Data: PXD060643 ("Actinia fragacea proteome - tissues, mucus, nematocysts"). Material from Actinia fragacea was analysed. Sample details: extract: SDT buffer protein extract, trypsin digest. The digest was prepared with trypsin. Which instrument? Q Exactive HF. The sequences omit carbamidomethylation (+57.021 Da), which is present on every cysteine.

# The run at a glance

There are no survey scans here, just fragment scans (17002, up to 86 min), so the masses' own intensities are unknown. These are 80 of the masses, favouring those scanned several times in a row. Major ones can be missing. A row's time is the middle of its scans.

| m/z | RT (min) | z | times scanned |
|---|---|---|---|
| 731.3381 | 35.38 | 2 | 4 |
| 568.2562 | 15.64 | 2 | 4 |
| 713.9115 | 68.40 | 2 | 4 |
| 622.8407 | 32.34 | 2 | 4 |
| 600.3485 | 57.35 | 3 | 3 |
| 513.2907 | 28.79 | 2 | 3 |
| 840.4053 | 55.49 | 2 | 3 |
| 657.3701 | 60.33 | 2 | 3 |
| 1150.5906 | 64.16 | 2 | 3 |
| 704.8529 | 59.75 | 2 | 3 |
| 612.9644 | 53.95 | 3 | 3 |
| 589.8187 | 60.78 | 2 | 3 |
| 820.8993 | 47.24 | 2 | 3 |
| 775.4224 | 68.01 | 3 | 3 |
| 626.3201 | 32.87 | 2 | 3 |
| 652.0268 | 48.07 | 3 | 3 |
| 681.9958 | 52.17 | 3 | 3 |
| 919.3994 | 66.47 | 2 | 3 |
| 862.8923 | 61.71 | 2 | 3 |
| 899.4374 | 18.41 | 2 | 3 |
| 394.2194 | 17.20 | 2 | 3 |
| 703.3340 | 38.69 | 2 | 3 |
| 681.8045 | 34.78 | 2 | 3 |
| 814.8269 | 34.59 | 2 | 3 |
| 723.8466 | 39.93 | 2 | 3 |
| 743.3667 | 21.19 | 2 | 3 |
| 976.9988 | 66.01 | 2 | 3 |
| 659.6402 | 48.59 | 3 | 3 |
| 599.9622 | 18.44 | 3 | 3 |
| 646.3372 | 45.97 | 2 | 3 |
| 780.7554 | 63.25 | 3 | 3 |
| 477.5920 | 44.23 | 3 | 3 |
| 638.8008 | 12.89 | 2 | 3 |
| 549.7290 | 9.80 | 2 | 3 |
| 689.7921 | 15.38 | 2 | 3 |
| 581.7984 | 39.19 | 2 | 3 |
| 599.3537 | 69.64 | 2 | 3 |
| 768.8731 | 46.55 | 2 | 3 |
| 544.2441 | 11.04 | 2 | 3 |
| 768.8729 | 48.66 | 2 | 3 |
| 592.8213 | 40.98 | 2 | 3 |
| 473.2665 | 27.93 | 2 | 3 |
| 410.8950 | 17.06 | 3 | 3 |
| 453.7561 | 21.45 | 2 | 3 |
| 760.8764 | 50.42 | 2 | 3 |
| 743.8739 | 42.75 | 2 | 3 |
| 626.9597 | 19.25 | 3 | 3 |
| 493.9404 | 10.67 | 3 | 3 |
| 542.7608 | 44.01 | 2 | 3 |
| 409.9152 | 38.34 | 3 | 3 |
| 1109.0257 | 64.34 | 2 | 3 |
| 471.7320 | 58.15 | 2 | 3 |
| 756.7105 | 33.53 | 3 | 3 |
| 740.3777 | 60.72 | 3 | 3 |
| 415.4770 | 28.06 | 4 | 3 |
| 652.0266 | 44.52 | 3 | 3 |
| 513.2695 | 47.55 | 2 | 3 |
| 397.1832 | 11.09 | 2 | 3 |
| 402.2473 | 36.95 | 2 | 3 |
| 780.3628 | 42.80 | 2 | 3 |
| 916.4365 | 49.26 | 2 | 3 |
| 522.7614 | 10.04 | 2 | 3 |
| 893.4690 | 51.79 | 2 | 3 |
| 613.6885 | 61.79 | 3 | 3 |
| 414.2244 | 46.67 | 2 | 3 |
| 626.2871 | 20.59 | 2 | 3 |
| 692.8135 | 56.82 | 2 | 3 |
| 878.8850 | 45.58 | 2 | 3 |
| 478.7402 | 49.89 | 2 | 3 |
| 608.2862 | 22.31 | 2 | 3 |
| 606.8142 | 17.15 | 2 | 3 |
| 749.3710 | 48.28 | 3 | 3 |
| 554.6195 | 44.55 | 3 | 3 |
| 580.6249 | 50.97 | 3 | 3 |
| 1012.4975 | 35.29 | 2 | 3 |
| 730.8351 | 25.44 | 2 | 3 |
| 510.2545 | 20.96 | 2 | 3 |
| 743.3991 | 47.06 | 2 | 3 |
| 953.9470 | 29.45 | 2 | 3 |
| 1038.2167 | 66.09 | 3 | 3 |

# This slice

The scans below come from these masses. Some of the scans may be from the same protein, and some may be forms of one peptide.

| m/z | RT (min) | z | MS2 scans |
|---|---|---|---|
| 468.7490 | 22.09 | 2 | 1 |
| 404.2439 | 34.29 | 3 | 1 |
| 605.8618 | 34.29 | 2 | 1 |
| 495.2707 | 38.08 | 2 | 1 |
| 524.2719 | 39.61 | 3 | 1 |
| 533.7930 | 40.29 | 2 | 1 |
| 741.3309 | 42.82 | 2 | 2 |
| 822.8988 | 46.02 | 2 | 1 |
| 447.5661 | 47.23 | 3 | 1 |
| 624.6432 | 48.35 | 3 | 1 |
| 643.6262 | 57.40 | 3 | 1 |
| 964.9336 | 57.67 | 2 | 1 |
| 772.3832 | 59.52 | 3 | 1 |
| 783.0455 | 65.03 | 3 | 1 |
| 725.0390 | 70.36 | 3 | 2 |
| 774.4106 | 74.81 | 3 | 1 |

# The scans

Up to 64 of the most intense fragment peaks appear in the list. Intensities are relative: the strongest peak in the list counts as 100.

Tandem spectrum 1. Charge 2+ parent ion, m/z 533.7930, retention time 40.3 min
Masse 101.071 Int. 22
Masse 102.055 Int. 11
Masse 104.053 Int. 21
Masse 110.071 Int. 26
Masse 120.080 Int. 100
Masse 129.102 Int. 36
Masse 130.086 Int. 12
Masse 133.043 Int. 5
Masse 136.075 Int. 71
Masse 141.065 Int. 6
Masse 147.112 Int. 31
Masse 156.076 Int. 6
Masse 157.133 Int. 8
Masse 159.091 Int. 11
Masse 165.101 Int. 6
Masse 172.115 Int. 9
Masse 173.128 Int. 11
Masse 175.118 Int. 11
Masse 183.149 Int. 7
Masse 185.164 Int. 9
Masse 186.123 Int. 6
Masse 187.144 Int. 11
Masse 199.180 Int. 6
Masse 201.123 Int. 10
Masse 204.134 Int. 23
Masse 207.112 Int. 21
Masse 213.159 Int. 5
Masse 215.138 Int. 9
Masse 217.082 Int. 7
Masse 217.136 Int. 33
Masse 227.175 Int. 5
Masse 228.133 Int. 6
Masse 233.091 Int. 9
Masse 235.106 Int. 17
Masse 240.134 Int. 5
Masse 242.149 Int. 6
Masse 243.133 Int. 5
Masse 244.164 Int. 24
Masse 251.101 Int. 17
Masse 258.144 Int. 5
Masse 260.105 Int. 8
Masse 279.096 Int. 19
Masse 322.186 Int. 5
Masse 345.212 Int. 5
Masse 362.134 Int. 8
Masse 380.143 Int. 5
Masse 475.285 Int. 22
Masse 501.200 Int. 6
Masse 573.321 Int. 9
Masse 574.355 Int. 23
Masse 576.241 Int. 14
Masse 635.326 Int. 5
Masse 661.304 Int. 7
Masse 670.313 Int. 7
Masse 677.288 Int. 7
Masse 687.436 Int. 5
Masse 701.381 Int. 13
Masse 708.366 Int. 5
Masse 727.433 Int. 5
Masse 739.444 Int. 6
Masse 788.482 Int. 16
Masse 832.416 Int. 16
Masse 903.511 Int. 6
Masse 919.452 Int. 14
Proposed sequence: YDTLVGTIGK (confidence 99%)
Protein: M-phase phosphoprotein 6-like (LOC116304719, A0A6P8IW80, Actinia tenebrosa)
Peak annotations:
129.102  y1-H2O
130.086  y1-NH3
136.075  Imm-Y
147.112  y1
186.123  y2-H2O
204.134  y2
240.134  internal-VGT-H2O
251.101  a2
258.144  internal-VGT
279.096  b2
362.134  b3-H2O
380.143  b3
475.285  y5
574.355  y6
687.436  y7
788.482  y8
903.511  y9

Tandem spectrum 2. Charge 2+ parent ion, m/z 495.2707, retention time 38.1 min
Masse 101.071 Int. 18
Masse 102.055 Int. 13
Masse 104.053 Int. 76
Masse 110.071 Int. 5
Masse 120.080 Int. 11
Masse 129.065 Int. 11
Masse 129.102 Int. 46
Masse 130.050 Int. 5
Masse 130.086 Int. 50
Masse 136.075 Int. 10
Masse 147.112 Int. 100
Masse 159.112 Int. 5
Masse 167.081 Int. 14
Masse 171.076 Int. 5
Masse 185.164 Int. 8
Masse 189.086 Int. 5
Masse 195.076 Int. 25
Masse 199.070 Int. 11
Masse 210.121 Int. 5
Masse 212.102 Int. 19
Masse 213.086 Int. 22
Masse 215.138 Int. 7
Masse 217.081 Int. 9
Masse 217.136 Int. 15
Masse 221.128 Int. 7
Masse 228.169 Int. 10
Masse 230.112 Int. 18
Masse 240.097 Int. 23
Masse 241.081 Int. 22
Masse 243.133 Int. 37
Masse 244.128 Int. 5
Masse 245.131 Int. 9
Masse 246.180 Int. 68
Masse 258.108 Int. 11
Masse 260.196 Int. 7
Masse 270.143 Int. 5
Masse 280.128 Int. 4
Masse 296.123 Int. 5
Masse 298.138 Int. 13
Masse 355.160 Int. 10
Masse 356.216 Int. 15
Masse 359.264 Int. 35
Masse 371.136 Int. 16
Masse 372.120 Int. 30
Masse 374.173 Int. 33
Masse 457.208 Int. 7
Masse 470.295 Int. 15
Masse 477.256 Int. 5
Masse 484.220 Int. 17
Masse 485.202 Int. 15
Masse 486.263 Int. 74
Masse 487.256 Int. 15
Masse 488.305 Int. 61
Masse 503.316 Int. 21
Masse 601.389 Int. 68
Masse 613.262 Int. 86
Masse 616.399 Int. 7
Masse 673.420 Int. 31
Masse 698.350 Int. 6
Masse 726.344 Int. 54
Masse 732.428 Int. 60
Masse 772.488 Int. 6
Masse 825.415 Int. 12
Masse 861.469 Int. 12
Proposed sequence: QEMLEIVK (confidence 99%)
Protein: Neurocalcin homolog isoform X1 (LOC116305731, A0A6P8IWQ5, Actinia tenebrosa)
Peak annotations:
101.071  a1
102.055  Imm-E
104.053  Imm-M
129.102  y1-H2O
130.086  y1-NH3
147.112  y1
215.138  internal-LE-CO
217.136  internal-ML-CO
228.169  y2-H2O
230.112  a2
240.097  b2-H2O
241.081  b2-NH3
243.133  internal-LE
245.131  internal-ML
246.180  y2
258.108  b2
356.216  internal-LEI
359.264  y3
371.136  b3-H2O
372.120  b3-NH3
374.173  internal-EML
470.295  y4-H2O
484.220  b4-H2O
485.202  b4-NH3
486.263  parent-H2O^2
487.256  internal-MLEI
488.305  y4
601.389  y5
613.262  b5-H2O
726.344  b6-H2O
732.428  y6
825.415  b7-H2O
861.469  y7

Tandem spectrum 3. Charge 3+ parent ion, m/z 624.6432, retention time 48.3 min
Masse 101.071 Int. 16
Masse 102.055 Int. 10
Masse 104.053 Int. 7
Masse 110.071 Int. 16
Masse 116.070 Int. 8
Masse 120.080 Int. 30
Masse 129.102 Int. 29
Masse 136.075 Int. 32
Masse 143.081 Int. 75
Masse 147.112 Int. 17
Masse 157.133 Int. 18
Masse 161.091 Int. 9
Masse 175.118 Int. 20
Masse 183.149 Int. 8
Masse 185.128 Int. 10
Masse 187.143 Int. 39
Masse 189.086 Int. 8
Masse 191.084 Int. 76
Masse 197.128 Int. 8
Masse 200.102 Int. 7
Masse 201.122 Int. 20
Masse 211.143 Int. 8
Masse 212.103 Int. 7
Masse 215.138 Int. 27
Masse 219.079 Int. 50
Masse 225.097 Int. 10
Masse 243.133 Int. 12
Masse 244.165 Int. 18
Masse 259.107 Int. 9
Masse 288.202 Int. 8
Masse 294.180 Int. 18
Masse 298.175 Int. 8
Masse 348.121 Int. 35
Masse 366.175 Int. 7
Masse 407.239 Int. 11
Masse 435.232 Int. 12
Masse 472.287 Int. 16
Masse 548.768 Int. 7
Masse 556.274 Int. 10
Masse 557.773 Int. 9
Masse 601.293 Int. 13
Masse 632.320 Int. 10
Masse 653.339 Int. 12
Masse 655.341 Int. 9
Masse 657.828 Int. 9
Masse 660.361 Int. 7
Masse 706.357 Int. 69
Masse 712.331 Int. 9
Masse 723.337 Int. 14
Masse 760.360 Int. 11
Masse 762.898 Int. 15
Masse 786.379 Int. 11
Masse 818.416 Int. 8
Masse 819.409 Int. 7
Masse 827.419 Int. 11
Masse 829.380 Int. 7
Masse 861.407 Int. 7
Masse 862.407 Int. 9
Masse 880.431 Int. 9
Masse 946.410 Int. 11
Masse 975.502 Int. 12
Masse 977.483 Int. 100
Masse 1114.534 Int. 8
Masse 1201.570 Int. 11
Proposed sequence: SMELPISHPNYMPVTR (confidence 99%)
Protein: Uncharacterized protein LOC116294985 (LOC116294985, A0A6P8I0Y9, Actinia tenebrosa)
Peak annotations:
102.055  Imm-E
104.053  Imm-M
110.071  Imm-H
136.075  Imm-Y
175.118  y1
183.149  internal-LP-CO
191.084  a2
197.128  internal-PV
201.122  internal-IS
211.143  internal-LP
212.103  internal-PN
215.138  internal-EL-CO
219.079  b2
225.097  internal-SH
243.133  internal-EL
298.175  internal-PIS
348.121  b3
435.232  internal-PISH
472.287  y4
548.768  y9-H2O^2
557.773  y9^2
601.293  y10^2
657.828  y11^2
706.357  y12^2
762.898  y13^2
818.416  y14-H2O^2
827.419  y14^2
880.431  y7
977.483  y8
1114.534  y9
1201.570  y10

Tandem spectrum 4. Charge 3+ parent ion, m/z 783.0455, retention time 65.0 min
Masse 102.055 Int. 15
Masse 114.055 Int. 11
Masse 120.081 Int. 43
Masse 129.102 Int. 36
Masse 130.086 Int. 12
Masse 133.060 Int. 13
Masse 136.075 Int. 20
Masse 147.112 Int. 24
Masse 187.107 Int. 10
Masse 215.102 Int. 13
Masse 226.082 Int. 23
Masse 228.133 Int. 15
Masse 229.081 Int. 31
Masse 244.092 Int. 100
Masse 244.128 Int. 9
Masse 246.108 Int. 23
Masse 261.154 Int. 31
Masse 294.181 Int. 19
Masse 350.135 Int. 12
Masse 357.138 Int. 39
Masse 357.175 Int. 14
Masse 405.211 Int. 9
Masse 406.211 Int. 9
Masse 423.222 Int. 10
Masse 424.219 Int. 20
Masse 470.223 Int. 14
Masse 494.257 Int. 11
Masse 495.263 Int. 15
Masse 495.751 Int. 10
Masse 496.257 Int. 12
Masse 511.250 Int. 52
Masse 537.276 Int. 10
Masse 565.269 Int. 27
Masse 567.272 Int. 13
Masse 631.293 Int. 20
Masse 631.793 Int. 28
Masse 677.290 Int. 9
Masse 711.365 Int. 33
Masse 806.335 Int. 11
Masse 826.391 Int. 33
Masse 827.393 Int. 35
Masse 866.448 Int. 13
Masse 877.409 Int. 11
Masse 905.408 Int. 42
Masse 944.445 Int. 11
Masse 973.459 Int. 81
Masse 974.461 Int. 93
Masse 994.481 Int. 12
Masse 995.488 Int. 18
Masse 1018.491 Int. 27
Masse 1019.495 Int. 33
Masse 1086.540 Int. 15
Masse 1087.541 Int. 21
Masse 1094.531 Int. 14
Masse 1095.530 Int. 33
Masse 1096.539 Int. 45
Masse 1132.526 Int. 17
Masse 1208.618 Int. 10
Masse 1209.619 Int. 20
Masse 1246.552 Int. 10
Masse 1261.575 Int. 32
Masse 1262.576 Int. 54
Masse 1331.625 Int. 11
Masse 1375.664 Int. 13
Proposed sequence: VDVNHPNEINEIFDSISYNK (confidence 99%)
Protein: Aminopeptidase (LOC116295370, A0A6P8I2F1, Actinia tenebrosa)
Peak annotations:
102.055  Imm-E
120.081  Imm-F
129.102  y1-H2O
130.086  y1-NH3
136.075  Imm-Y
147.112  y1
187.107  a2
215.102  b2
244.128  y2-NH3
261.154  y2
350.135  internal-FDS
357.175  internal-NEI
424.219  y3
511.250  y4
537.276  a5
565.269  b5
631.293  b11^2
631.793  b11^2+i
711.365  y6
826.391  y7
877.409  a8
905.408  b8
973.459  y8
974.461  y8+i
1018.491  b9
1019.495  b9+i
1086.540  y9
1132.526  b10
1261.575  b11

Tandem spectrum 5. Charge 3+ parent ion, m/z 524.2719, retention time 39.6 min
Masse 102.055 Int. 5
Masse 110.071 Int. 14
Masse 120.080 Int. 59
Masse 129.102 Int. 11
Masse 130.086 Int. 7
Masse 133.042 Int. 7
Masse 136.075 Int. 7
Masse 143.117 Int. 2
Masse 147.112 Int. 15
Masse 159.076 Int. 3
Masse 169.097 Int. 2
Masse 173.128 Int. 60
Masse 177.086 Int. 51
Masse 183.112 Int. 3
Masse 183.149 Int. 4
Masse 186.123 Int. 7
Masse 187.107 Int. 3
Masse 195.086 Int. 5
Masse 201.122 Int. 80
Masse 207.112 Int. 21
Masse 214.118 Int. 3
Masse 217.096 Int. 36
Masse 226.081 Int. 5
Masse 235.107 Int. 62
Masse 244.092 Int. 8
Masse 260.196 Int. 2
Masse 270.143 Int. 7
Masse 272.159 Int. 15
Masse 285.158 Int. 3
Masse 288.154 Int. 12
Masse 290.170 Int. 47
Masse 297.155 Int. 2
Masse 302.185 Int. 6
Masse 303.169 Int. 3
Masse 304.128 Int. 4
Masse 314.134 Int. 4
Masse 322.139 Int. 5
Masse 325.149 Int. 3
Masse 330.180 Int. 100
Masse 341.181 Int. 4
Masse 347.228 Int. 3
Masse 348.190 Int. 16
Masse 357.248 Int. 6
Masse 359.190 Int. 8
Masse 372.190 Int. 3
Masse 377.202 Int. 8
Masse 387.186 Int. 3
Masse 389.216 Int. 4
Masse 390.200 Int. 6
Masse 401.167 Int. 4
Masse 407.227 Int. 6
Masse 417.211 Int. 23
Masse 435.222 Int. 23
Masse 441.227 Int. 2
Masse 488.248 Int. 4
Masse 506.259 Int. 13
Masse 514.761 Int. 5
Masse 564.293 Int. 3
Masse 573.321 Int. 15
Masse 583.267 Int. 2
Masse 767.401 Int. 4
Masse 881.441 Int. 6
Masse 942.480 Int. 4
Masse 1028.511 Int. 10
Proposed sequence: SLENVFNGHPESLK (confidence 90%)
Protein: Uncharacterized protein LOC116294985 (LOC116294985, A0A6P8I0Y9, Actinia tenebrosa)
Peak annotations:
102.055  Imm-E
110.071  Imm-H
120.080  Imm-F
129.102  y1-H2O
130.086  y1-NH3
147.112  y1
173.128  a2
183.112  b2-H2O
201.122  b2
260.196  y2
314.134  internal-PES
347.228  y3
441.227  y8^2
514.761  y9^2
564.293  y10^2
573.321  y5
767.401  y7
881.441  y8
1028.511  y9

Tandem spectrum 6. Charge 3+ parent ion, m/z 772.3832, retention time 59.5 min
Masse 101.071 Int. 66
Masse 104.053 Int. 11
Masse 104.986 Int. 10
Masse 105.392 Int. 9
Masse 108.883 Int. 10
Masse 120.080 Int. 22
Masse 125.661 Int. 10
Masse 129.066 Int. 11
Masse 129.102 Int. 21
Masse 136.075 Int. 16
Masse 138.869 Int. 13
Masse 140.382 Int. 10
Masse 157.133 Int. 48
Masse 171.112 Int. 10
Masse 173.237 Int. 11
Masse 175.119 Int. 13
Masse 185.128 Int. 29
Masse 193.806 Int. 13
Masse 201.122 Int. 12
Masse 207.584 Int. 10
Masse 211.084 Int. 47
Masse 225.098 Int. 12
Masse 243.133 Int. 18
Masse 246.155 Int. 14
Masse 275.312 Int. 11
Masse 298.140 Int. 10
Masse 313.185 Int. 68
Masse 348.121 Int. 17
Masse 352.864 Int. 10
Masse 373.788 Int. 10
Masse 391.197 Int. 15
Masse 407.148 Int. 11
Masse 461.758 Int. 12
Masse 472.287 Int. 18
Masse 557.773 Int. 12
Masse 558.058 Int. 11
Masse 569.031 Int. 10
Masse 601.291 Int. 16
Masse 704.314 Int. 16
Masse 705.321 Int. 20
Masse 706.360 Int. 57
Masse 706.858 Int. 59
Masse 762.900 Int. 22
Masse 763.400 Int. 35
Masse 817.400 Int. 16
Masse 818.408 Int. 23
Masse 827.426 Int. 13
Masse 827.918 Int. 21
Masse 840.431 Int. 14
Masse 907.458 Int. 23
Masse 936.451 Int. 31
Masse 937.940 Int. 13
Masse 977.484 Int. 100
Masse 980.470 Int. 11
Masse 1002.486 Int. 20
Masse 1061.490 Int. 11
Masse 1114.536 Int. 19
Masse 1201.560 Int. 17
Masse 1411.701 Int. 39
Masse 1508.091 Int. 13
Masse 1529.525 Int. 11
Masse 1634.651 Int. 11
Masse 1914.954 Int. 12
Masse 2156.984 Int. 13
Compared with scan 3, this peptide measures about 443.22 Da heavier. The peaks in common include scan 3's y8, y9, y9^2, y10, y10^2, y12^2, y13^2 and y14^2.
Proposed sequence: AIQMSMELPISHPNYMPVTR (confidence 99%)
Protein: Uncharacterized protein LOC116294985 (LOC116294985, A0A6P8I0Y9, Actinia tenebrosa)
Peak annotations:
101.071  Imm-Q
104.053  Imm-M
136.075  Imm-Y
157.133  a2
175.119  y1
185.128  b2
201.122  internal-IS
225.098  internal-SH
243.133  internal-EL
313.185  b3
348.121  internal-SME
472.287  y4
557.773  y9^2
601.291  y10^2
706.360  y12^2
706.858  y12^2+i
762.900  y13^2
763.400  y13^2+i
818.408  y14-H2O^2
827.426  y14^2
936.451  y16^2
977.484  y8
1114.536  y9
1201.560  y10
1411.701  y12

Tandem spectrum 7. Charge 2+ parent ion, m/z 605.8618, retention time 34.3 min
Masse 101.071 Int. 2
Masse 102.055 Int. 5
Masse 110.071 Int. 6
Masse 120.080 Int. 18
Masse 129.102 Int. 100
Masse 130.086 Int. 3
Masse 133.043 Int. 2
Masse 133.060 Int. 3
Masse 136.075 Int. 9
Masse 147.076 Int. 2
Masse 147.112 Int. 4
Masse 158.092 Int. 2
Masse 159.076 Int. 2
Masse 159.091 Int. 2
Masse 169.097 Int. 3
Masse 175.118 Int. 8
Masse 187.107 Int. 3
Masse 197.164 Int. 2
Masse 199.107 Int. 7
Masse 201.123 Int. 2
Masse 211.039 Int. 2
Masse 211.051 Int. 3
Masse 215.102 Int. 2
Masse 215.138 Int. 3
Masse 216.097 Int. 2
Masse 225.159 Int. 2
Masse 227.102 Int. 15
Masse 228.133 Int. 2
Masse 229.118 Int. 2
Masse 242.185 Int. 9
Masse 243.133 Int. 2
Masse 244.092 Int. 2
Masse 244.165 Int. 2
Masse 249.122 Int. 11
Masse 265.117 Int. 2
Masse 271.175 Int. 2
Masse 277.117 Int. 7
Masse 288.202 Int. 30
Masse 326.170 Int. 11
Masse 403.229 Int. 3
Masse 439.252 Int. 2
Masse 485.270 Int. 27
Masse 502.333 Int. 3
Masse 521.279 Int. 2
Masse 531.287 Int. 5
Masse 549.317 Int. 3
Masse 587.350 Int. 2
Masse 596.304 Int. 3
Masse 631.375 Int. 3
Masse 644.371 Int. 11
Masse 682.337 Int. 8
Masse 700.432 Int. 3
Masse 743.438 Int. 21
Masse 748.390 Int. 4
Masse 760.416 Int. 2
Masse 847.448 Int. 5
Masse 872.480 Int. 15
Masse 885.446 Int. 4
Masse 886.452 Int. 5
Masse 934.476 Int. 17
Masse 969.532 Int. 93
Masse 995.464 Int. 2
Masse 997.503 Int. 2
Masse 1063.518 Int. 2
Proposed sequence: LKPEVLQDLR (confidence 99%)
Protein: a variant or close relative of Neurocalcin homolog isoform X1 (LOC116305731, A0A6P8IWQ5, Actinia tenebrosa)
Peak annotations:
101.071  Imm-Q
102.055  Imm-E
158.092  y1-NH3
175.118  y1
199.107  internal-PE-CO
201.123  internal-EV-CO
216.097  internal-QD-CO
225.159  b2-NH3
227.102  internal-PE
229.118  internal-EV
242.185  b2
244.092  internal-QD
271.175  y2-NH3
288.202  y2
326.170  internal-PEV
403.229  y3
439.252  internal-PEVL
485.270  y8^2
531.287  y4
549.317  y9^2
644.371  y5
682.337  internal-PEVLQD
743.438  y6
872.480  y7
969.532  y8

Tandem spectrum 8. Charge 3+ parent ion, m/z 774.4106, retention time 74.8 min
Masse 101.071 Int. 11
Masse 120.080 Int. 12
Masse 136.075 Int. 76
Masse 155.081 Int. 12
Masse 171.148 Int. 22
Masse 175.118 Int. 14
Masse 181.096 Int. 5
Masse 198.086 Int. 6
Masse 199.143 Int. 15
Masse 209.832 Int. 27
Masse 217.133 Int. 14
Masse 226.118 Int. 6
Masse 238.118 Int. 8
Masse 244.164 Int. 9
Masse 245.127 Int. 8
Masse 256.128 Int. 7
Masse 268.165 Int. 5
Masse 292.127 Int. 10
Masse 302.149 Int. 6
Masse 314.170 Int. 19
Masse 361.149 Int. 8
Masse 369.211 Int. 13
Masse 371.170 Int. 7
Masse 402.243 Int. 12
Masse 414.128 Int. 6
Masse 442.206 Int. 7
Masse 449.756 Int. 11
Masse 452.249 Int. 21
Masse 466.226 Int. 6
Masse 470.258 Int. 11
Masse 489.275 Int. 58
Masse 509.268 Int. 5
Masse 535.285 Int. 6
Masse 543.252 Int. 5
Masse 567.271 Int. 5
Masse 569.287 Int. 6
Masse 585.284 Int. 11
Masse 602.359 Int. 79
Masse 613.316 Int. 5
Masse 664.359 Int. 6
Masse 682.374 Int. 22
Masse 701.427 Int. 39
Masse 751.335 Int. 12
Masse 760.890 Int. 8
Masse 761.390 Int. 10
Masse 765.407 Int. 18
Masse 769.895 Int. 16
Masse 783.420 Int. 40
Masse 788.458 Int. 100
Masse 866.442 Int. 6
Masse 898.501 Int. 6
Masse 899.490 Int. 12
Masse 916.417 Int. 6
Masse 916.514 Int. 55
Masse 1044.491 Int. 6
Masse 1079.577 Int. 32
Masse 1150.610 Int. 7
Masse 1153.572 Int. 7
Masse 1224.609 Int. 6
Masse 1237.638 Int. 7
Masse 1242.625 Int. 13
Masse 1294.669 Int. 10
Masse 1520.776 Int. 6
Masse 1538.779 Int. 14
Proposed sequence: IVDPGTLSPFGSAYQSVLSNIR (confidence 99%)
Protein: Uncharacterized protein LOC116294985 (LOC116294985, A0A6P8I0Y9, Actinia tenebrosa)
Peak annotations:
101.071  Imm-Q
120.080  Imm-F
136.075  Imm-Y
155.081  internal-PG
175.118  y1
217.133  internal-PF-CO
238.118  internal-PGT-H2O
245.127  internal-PF
256.128  internal-PGT
292.127  internal-YQ
302.149  internal-PFG
369.211  internal-PGTL
402.243  y3
449.756  y8-H2O^2
489.275  y4
602.359  y5
701.427  y6
760.890  y14-H2O^2
761.390  y14-NH3^2
765.407  b8-H2O
769.895  y14^2
783.420  b8
788.458  y7
898.501  y8-H2O
899.490  y8-NH3
916.514  y8
1079.577  y9
1150.610  y10
1153.572  b12-H2O
1224.609  b13-H2O
1237.638  y11
1242.625  b13
1294.669  y12
1520.776  y14-H2O
1538.779  y14

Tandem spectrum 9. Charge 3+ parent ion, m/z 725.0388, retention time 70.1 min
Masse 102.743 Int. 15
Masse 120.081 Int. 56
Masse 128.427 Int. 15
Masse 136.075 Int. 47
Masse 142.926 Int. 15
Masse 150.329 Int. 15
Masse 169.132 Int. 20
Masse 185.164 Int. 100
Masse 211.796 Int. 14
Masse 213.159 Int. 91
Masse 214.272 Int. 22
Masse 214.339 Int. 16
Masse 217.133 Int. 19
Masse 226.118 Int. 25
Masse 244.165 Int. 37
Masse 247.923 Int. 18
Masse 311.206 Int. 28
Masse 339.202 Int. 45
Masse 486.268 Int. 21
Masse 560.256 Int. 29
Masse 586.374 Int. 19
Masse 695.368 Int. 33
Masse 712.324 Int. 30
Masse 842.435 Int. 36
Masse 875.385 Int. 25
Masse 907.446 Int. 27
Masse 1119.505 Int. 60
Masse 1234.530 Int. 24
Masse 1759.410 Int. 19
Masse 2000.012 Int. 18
Proposed sequence: IVFPAGILQDPFYDESHPK (confidence 90%)
Protein: Endothelin-converting enzyme homolog isoform X1 (LOC116305239, A0A6P8IYD3, Actinia tenebrosa)
Peak annotations:
120.081  Imm-F
136.075  Imm-Y
185.164  a2
213.159  b2
226.118  y4-NH3^2
244.165  y2
339.202  internal-PAGI
560.256  y9^2
712.324  y6
875.385  y7
1119.505  y9
1234.530  y10

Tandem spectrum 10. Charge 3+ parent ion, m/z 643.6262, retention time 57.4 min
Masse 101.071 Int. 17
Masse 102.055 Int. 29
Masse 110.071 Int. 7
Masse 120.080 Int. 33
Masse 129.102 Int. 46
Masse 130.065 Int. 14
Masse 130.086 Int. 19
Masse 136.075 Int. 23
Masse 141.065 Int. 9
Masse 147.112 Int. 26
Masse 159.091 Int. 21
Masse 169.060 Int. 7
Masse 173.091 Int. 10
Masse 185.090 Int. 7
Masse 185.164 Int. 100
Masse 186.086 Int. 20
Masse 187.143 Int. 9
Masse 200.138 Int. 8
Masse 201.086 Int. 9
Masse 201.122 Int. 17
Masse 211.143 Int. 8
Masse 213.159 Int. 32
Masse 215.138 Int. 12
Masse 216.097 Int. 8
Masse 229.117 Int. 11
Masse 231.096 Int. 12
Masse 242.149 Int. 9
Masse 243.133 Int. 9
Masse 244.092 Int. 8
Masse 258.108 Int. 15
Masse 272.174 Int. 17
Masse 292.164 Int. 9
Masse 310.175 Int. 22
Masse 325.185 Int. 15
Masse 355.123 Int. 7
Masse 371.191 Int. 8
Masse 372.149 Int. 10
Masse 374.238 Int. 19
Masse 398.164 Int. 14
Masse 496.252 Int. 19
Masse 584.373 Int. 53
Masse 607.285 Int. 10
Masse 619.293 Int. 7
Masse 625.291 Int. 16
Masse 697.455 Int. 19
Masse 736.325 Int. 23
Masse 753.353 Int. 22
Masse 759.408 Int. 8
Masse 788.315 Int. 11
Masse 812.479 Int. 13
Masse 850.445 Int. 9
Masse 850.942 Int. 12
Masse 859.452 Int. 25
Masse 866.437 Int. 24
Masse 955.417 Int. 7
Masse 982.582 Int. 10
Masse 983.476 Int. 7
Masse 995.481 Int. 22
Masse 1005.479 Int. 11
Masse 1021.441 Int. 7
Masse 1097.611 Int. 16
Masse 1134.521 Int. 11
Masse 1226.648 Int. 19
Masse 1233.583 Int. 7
Proposed sequence: ANTEFNEQELQEWYK (confidence 99%)
Protein: a variant or close relative of Neurocalcin homolog isoform X1 (LOC116305731, A0A6P8IWQ5, Actinia tenebrosa)
Peak annotations:
101.071  Imm-Q
102.055  Imm-E
120.080  Imm-F
129.102  y1-H2O
130.086  y1-NH3
136.075  Imm-Y
147.112  y1
159.091  Imm-W
169.060  b2-NH3
186.086  b2
292.164  y2-H2O
310.175  y2
371.191  internal-QEL
372.149  internal-NEQ
398.164  b4-H2O
496.252  y3
607.285  y4-H2O
625.291  y4
736.325  y5-NH3
753.353  y5
788.315  b7-H2O
866.437  y6
995.481  y7

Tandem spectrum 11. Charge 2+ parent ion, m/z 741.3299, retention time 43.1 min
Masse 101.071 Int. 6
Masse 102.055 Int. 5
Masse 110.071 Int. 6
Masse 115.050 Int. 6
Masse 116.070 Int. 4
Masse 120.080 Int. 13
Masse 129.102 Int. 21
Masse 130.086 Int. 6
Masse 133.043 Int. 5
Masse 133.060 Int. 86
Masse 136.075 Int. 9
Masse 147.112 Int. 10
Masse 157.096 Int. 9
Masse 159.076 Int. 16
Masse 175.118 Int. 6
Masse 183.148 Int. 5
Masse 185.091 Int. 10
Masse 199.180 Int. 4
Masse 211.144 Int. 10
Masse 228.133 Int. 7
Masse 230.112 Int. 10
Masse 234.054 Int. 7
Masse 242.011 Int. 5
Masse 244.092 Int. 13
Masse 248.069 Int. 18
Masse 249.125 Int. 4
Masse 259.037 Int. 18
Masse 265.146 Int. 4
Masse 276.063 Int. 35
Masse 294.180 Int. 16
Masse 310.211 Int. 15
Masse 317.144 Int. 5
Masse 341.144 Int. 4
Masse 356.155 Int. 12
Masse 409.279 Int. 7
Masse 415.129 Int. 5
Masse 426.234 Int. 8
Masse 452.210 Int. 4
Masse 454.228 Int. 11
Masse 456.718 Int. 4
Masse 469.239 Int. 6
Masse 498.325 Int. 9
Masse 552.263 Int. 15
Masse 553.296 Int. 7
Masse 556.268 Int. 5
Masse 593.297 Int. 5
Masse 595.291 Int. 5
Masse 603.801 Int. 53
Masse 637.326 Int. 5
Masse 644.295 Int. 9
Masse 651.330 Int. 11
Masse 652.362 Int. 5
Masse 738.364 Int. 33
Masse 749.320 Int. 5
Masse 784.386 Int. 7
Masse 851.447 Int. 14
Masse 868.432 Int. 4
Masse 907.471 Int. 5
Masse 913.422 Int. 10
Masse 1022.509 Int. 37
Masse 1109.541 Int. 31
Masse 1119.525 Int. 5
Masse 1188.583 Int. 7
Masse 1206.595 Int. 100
Proposed sequence: DCPSGNLSVEEFK (confidence 99%)
Protein: Neurocalcin homolog isoform X1 (LOC116305731, A0A6P8IWQ5, Actinia tenebrosa)
Peak annotations:
102.055  Imm-E
120.080  Imm-F
129.102  y1-H2O
130.086  y1-NH3
133.043  Imm-C(cam)
147.112  y1
157.096  internal-PS-CO
185.091  internal-PS
228.133  internal-NL
248.069  a2
276.063  b2
294.180  y2
356.155  internal-PSGN
469.239  internal-PSGNL
552.263  y4
556.268  internal-PSGNLS
595.291  y11-NH3^2
603.801  y11^2
651.330  y5
738.364  y6
851.447  y7
1022.509  y9
1109.541  y10
1188.583  y11-H2O
1206.595  y11

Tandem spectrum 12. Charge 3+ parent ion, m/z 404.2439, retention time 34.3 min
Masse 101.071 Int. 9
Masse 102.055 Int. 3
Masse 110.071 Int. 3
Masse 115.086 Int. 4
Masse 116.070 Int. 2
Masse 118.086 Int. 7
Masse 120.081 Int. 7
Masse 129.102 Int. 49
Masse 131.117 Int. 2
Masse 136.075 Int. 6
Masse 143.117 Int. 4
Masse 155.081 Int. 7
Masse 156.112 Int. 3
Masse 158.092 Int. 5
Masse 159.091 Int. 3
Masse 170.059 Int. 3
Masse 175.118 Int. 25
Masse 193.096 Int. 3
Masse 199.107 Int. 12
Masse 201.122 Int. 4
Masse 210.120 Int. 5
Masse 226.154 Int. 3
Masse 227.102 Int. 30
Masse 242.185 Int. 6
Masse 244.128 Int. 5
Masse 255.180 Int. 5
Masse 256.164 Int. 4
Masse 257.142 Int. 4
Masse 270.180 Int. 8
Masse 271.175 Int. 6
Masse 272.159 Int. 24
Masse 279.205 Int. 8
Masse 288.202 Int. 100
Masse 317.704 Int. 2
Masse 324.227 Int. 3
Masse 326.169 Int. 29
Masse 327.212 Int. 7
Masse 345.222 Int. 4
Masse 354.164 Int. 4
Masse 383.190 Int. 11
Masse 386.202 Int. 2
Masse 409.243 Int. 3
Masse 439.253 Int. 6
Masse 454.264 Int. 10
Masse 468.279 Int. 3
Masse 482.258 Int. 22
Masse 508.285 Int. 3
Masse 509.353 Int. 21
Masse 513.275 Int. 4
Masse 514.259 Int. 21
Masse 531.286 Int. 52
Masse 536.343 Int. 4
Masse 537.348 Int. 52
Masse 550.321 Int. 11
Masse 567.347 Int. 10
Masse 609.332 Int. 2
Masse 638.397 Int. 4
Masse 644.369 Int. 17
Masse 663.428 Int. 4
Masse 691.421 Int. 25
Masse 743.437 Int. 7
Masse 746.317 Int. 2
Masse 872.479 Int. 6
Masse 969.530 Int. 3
The same neutral mass as scan 7, at another charge and at about the same time. The peaks in common include scan 7's b2, y1, y2, y4, y5, y6, y7 and y8.
Proposed sequence: LKPEVLQDLR (confidence 98%)
Protein: a variant or close relative of Neurocalcin homolog isoform X1 (LOC116305731, A0A6P8IWQ5, Actinia tenebrosa)
Peak annotations:
101.071  Imm-Q
102.055  Imm-E
158.092  y1-NH3
175.118  y1
242.185  b2
257.142  y4-H2O^2
271.175  y2-NH3
288.202  y2
326.169  internal-PEV
386.202  y3-NH3
439.253  internal-PEVL
454.264  internal-KPEV
468.279  b4
513.275  y4-H2O
514.259  y4-NH3
531.286  y4
550.321  b5-NH3
567.347  b5
644.369  y5
743.437  y6
872.479  y7
969.530  y8

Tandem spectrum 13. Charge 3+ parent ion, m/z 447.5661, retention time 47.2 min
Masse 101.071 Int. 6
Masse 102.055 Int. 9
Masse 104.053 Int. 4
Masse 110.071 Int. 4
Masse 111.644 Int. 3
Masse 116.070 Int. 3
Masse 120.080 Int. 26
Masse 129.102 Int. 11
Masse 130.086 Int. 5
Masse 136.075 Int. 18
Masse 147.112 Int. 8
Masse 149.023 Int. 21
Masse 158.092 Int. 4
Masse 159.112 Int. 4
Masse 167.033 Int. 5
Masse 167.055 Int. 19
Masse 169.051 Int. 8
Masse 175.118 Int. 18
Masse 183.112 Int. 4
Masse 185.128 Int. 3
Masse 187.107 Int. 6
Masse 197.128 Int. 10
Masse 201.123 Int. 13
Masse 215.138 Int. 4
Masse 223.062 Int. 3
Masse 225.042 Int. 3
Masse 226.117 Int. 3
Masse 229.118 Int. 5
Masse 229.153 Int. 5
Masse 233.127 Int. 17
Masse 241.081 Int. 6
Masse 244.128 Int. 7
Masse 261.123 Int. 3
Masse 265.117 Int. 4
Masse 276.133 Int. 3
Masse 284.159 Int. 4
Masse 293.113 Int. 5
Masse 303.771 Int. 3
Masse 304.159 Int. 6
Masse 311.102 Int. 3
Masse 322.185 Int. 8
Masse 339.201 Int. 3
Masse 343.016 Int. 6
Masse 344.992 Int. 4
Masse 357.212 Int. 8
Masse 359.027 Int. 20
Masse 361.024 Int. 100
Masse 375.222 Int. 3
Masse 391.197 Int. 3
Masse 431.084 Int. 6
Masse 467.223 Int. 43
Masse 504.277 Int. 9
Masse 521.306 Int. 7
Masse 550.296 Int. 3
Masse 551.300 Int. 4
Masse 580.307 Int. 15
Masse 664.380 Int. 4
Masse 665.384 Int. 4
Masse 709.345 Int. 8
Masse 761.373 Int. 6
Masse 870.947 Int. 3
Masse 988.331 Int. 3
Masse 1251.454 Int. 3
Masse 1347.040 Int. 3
Proposed sequence: KDIFQEIYER (confidence 99%)
Protein: Isocitrate dehydrogenase [NADP] (LOC116303639, A0A6P8IQ88, Actinia tenebrosa)
Peak annotations:
101.071  Imm-Q
102.055  Imm-E
120.080  Imm-F
136.075  Imm-Y
158.092  y1-NH3
175.118  y1
226.117  b2-H2O
244.128  b2
304.159  y2
339.201  b3-H2O
357.212  b3
467.223  y3
504.277  b4
580.307  y4
709.345  y5
761.373  b6

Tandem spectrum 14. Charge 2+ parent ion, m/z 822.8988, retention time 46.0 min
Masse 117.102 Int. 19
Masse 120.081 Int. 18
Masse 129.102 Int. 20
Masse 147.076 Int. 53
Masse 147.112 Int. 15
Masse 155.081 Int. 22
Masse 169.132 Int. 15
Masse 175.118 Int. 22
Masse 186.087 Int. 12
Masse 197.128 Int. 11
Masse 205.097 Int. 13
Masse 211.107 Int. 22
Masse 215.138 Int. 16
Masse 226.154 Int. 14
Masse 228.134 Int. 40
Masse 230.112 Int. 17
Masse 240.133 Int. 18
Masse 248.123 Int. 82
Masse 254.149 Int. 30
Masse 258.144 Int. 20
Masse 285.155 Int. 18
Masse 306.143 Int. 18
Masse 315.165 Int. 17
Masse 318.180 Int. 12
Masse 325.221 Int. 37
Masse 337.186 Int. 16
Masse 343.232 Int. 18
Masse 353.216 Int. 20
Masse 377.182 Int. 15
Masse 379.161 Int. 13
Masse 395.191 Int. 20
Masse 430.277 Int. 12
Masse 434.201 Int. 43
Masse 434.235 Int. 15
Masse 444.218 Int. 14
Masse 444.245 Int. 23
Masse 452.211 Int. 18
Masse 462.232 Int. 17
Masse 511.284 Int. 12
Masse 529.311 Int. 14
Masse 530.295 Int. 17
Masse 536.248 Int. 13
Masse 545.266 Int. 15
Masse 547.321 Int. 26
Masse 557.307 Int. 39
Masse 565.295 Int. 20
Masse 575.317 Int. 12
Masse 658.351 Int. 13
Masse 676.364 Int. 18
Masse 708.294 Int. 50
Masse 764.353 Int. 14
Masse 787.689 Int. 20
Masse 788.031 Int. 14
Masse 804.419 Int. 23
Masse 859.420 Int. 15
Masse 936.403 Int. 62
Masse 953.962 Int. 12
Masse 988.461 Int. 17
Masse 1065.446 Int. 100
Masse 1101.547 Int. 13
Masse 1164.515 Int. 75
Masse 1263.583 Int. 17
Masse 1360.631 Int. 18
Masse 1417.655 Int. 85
Proposed sequence: VQGPVVELDGDEMTR (confidence 99%)
Protein: Isocitrate dehydrogenase [NADP] (LOC116303639, A0A6P8IQ88, Actinia tenebrosa)
Peak annotations:
175.118  y1
211.107  b2-NH3
228.134  b2
254.149  internal-GPV
285.155  b3
353.216  internal-GPVV
536.248  y4
708.294  y6
764.353  y14-H2O^2
936.403  y8
1065.446  y9
1164.515  y10
1263.583  y11
1360.631  y12
1417.655  y13

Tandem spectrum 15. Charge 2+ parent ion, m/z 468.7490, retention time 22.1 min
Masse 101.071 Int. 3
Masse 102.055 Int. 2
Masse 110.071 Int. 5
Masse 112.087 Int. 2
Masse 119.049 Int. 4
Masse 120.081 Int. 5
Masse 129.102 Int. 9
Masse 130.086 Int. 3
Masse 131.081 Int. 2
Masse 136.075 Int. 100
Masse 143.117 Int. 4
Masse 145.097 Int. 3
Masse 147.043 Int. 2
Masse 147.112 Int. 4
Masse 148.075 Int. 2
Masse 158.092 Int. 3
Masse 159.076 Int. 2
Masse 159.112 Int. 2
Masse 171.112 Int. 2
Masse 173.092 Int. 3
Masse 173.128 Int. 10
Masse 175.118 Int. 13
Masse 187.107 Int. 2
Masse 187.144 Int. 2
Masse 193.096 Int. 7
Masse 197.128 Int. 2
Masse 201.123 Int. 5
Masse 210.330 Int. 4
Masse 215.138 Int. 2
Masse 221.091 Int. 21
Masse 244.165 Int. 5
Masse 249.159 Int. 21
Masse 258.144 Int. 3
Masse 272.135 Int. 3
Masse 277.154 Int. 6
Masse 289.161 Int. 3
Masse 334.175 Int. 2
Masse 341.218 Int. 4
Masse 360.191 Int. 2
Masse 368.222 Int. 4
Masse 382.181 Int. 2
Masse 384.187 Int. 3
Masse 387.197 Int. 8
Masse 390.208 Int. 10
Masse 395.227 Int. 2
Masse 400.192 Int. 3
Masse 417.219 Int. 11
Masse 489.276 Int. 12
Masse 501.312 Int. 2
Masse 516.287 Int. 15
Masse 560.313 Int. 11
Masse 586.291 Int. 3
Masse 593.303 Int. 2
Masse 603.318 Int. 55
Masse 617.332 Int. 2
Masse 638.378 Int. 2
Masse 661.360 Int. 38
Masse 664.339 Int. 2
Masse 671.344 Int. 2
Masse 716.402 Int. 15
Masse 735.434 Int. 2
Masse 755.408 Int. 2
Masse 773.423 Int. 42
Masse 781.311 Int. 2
Proposed sequence: YGLSVQNR (confidence 99%)
Protein: Uncharacterized protein LOC116306472 isoform X1 (LOC116306472, A0A6P8J2W0, Actinia tenebrosa)
Peak annotations:
101.071  Imm-Q
112.087  Imm-R-NH3
136.075  Imm-Y
143.117  internal-GL-CO
158.092  y1-NH3
159.112  internal-SV-CO
171.112  internal-GL
173.128  internal-LS-CO
175.118  y1
187.107  internal-SV
193.096  a2
201.123  internal-LS
221.091  b2
258.144  internal-GLS
272.135  y2-NH3
289.161  y2
334.175  b3
400.192  y3-NH3
417.219  y3
516.287  y4
586.291  y5-NH3
603.318  y5
716.402  y6
755.408  y7-H2O
773.423  y7
Apparently also in the isolation window: YLTAVGTGR/2 at m/z 469.26, with b2 277.154, y4 390.208, y5 489.276, y6 560.313, y7 661.360

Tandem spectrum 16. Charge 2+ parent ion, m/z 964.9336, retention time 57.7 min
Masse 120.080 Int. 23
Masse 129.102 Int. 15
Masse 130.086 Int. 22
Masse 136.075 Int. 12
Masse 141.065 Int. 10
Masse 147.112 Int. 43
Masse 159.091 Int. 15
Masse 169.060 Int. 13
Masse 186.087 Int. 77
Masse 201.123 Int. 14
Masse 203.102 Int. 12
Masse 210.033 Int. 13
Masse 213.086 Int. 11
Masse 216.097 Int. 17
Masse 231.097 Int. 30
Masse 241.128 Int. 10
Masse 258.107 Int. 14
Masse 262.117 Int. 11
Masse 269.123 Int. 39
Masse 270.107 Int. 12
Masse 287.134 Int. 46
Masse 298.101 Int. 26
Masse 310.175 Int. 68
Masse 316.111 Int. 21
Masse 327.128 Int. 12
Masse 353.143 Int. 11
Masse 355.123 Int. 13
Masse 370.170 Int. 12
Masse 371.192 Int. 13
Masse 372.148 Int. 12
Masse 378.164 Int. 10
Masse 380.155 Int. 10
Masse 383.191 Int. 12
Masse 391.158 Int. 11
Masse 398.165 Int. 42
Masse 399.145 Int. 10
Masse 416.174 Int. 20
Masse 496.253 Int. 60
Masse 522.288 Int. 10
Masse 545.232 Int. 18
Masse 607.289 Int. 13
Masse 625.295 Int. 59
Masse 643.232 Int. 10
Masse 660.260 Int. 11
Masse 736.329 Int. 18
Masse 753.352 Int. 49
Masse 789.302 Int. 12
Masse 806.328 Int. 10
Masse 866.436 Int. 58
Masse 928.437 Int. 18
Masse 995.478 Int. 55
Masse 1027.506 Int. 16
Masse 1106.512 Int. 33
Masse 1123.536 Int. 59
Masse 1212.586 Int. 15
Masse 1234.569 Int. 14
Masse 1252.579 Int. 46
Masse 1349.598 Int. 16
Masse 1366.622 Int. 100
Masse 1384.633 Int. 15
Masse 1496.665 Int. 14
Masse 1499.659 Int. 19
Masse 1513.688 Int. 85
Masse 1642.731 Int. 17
The same neutral mass as scan 10, at another charge and at about the same time. Shared peaks include that scan's b2, y1, y2, y3, y4, y5, y6 and y7.
Proposed sequence: ANTEFNEQELQEWYK (confidence 99%)
Protein: a variant or close relative of Neurocalcin homolog isoform X1 (LOC116305731, A0A6P8IWQ5, Actinia tenebrosa)
Peak annotations:
120.080  Imm-F
129.102  y1-H2O
130.086  y1-NH3
136.075  Imm-Y
147.112  y1
159.091  Imm-W
169.060  b2-NH3
186.087  b2
203.102  internal-TE-CO
213.086  internal-TE-H2O
216.097  internal-NT
231.097  internal-TE
258.107  internal-EQ
262.117  internal-FN
269.123  b3-H2O
270.107  b3-NH3
287.134  b3
310.175  y2
371.192  internal-QEL
372.148  internal-NEQ
378.164  internal-TEF
391.158  internal-EFN
398.165  b4-H2O
399.145  b4-NH3
416.174  b4
496.253  y3
545.232  b5-H2O
607.289  y4-H2O
625.295  y4
660.260  b6-NH3
736.329  y5-NH3
753.352  y5
789.302  b7-NH3
806.328  b7
866.436  y6
995.478  y7
1106.512  y8-NH3
1123.536  y8
1234.569  y9-H2O
1252.579  y9
1349.598  y10-NH3
1366.622  y10
1496.665  y11-NH3
1513.688  y11
1642.731  y12

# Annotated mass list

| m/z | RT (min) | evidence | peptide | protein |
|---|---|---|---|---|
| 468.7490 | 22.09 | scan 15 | YGLSVQNR | Uncharacterized protein LOC116306472 isoform X1 (A0A6P8J2W0) |
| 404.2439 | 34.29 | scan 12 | LKPEVLQDLR | a variant or close relative of Neurocalcin homolog isoform X1 (A0A6P8IWQ5) |
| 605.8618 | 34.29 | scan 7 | LKPEVLQDLR | a variant or close relative of Neurocalcin homolog isoform X1 (A0A6P8IWQ5) |
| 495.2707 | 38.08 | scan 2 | QEMLEIVK | Neurocalcin homolog isoform X1 (A0A6P8IWQ5) |
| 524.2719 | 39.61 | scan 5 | SLENVFNGHPESLK | Uncharacterized protein LOC116294985 (A0A6P8I0Y9) |
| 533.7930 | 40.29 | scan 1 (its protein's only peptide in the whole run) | YDTLVGTIGK | M-phase phosphoprotein 6-like (A0A6P8IW80) (rests on one peptide) |
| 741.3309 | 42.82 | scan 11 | DCPSGNLSVEEFK | Neurocalcin homolog isoform X1 (A0A6P8IWQ5) |
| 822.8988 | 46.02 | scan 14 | VQGPVVELDGDEMTR | Isocitrate dehydrogenase [NADP] (A0A6P8IQ88) |
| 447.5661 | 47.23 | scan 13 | KDIFQEIYER | Isocitrate dehydrogenase [NADP] (A0A6P8IQ88) |
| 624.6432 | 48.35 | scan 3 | SMELPISHPNYMPVTR | Uncharacterized protein LOC116294985 (A0A6P8I0Y9) |
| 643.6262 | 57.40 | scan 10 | ANTEFNEQELQEWYK | a variant or close relative of Neurocalcin homolog isoform X1 (A0A6P8IWQ5) |
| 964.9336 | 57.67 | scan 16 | ANTEFNEQELQEWYK | a variant or close relative of Neurocalcin homolog isoform X1 (A0A6P8IWQ5) |
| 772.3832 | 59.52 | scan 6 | AIQMSMELPISHPNYMPVTR | Uncharacterized protein LOC116294985 (A0A6P8I0Y9) |
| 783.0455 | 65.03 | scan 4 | VDVNHPNEINEIFDSISYNK | Aminopeptidase (A0A6P8I2F1) |
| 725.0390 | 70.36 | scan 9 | IVFPAGILQDPFYDESHPK | Endothelin-converting enzyme homolog isoform X1 (A0A6P8IYD3) |
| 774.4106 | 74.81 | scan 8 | IVDPGTLSPFGSAYQSVLSNIR | Uncharacterized protein LOC116294985 (A0A6P8I0Y9) |

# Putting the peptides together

- Scans 2, 7, 10, 11, 12 and 16: 4 peptides of Neurocalcin homolog isoform X1 (LOC116305731, A0A6P8IWQ5, Actinia tenebrosa) or of its close relatives.
- Scans 3, 5, 6 and 8: 4 peptides of Uncharacterized protein LOC116294985 (LOC116294985, A0A6P8I0Y9, Actinia tenebrosa). These scans cover residues 196-217, 601-620 and 1041-1054 of its 1095 residues.
- Scans 13 and 14: 2 peptides of Isocitrate dehydrogenase [NADP] (LOC116303639, A0A6P8IQ88, Actinia tenebrosa). These scans cover residues 44-58 and 261-270 of its 448 residues.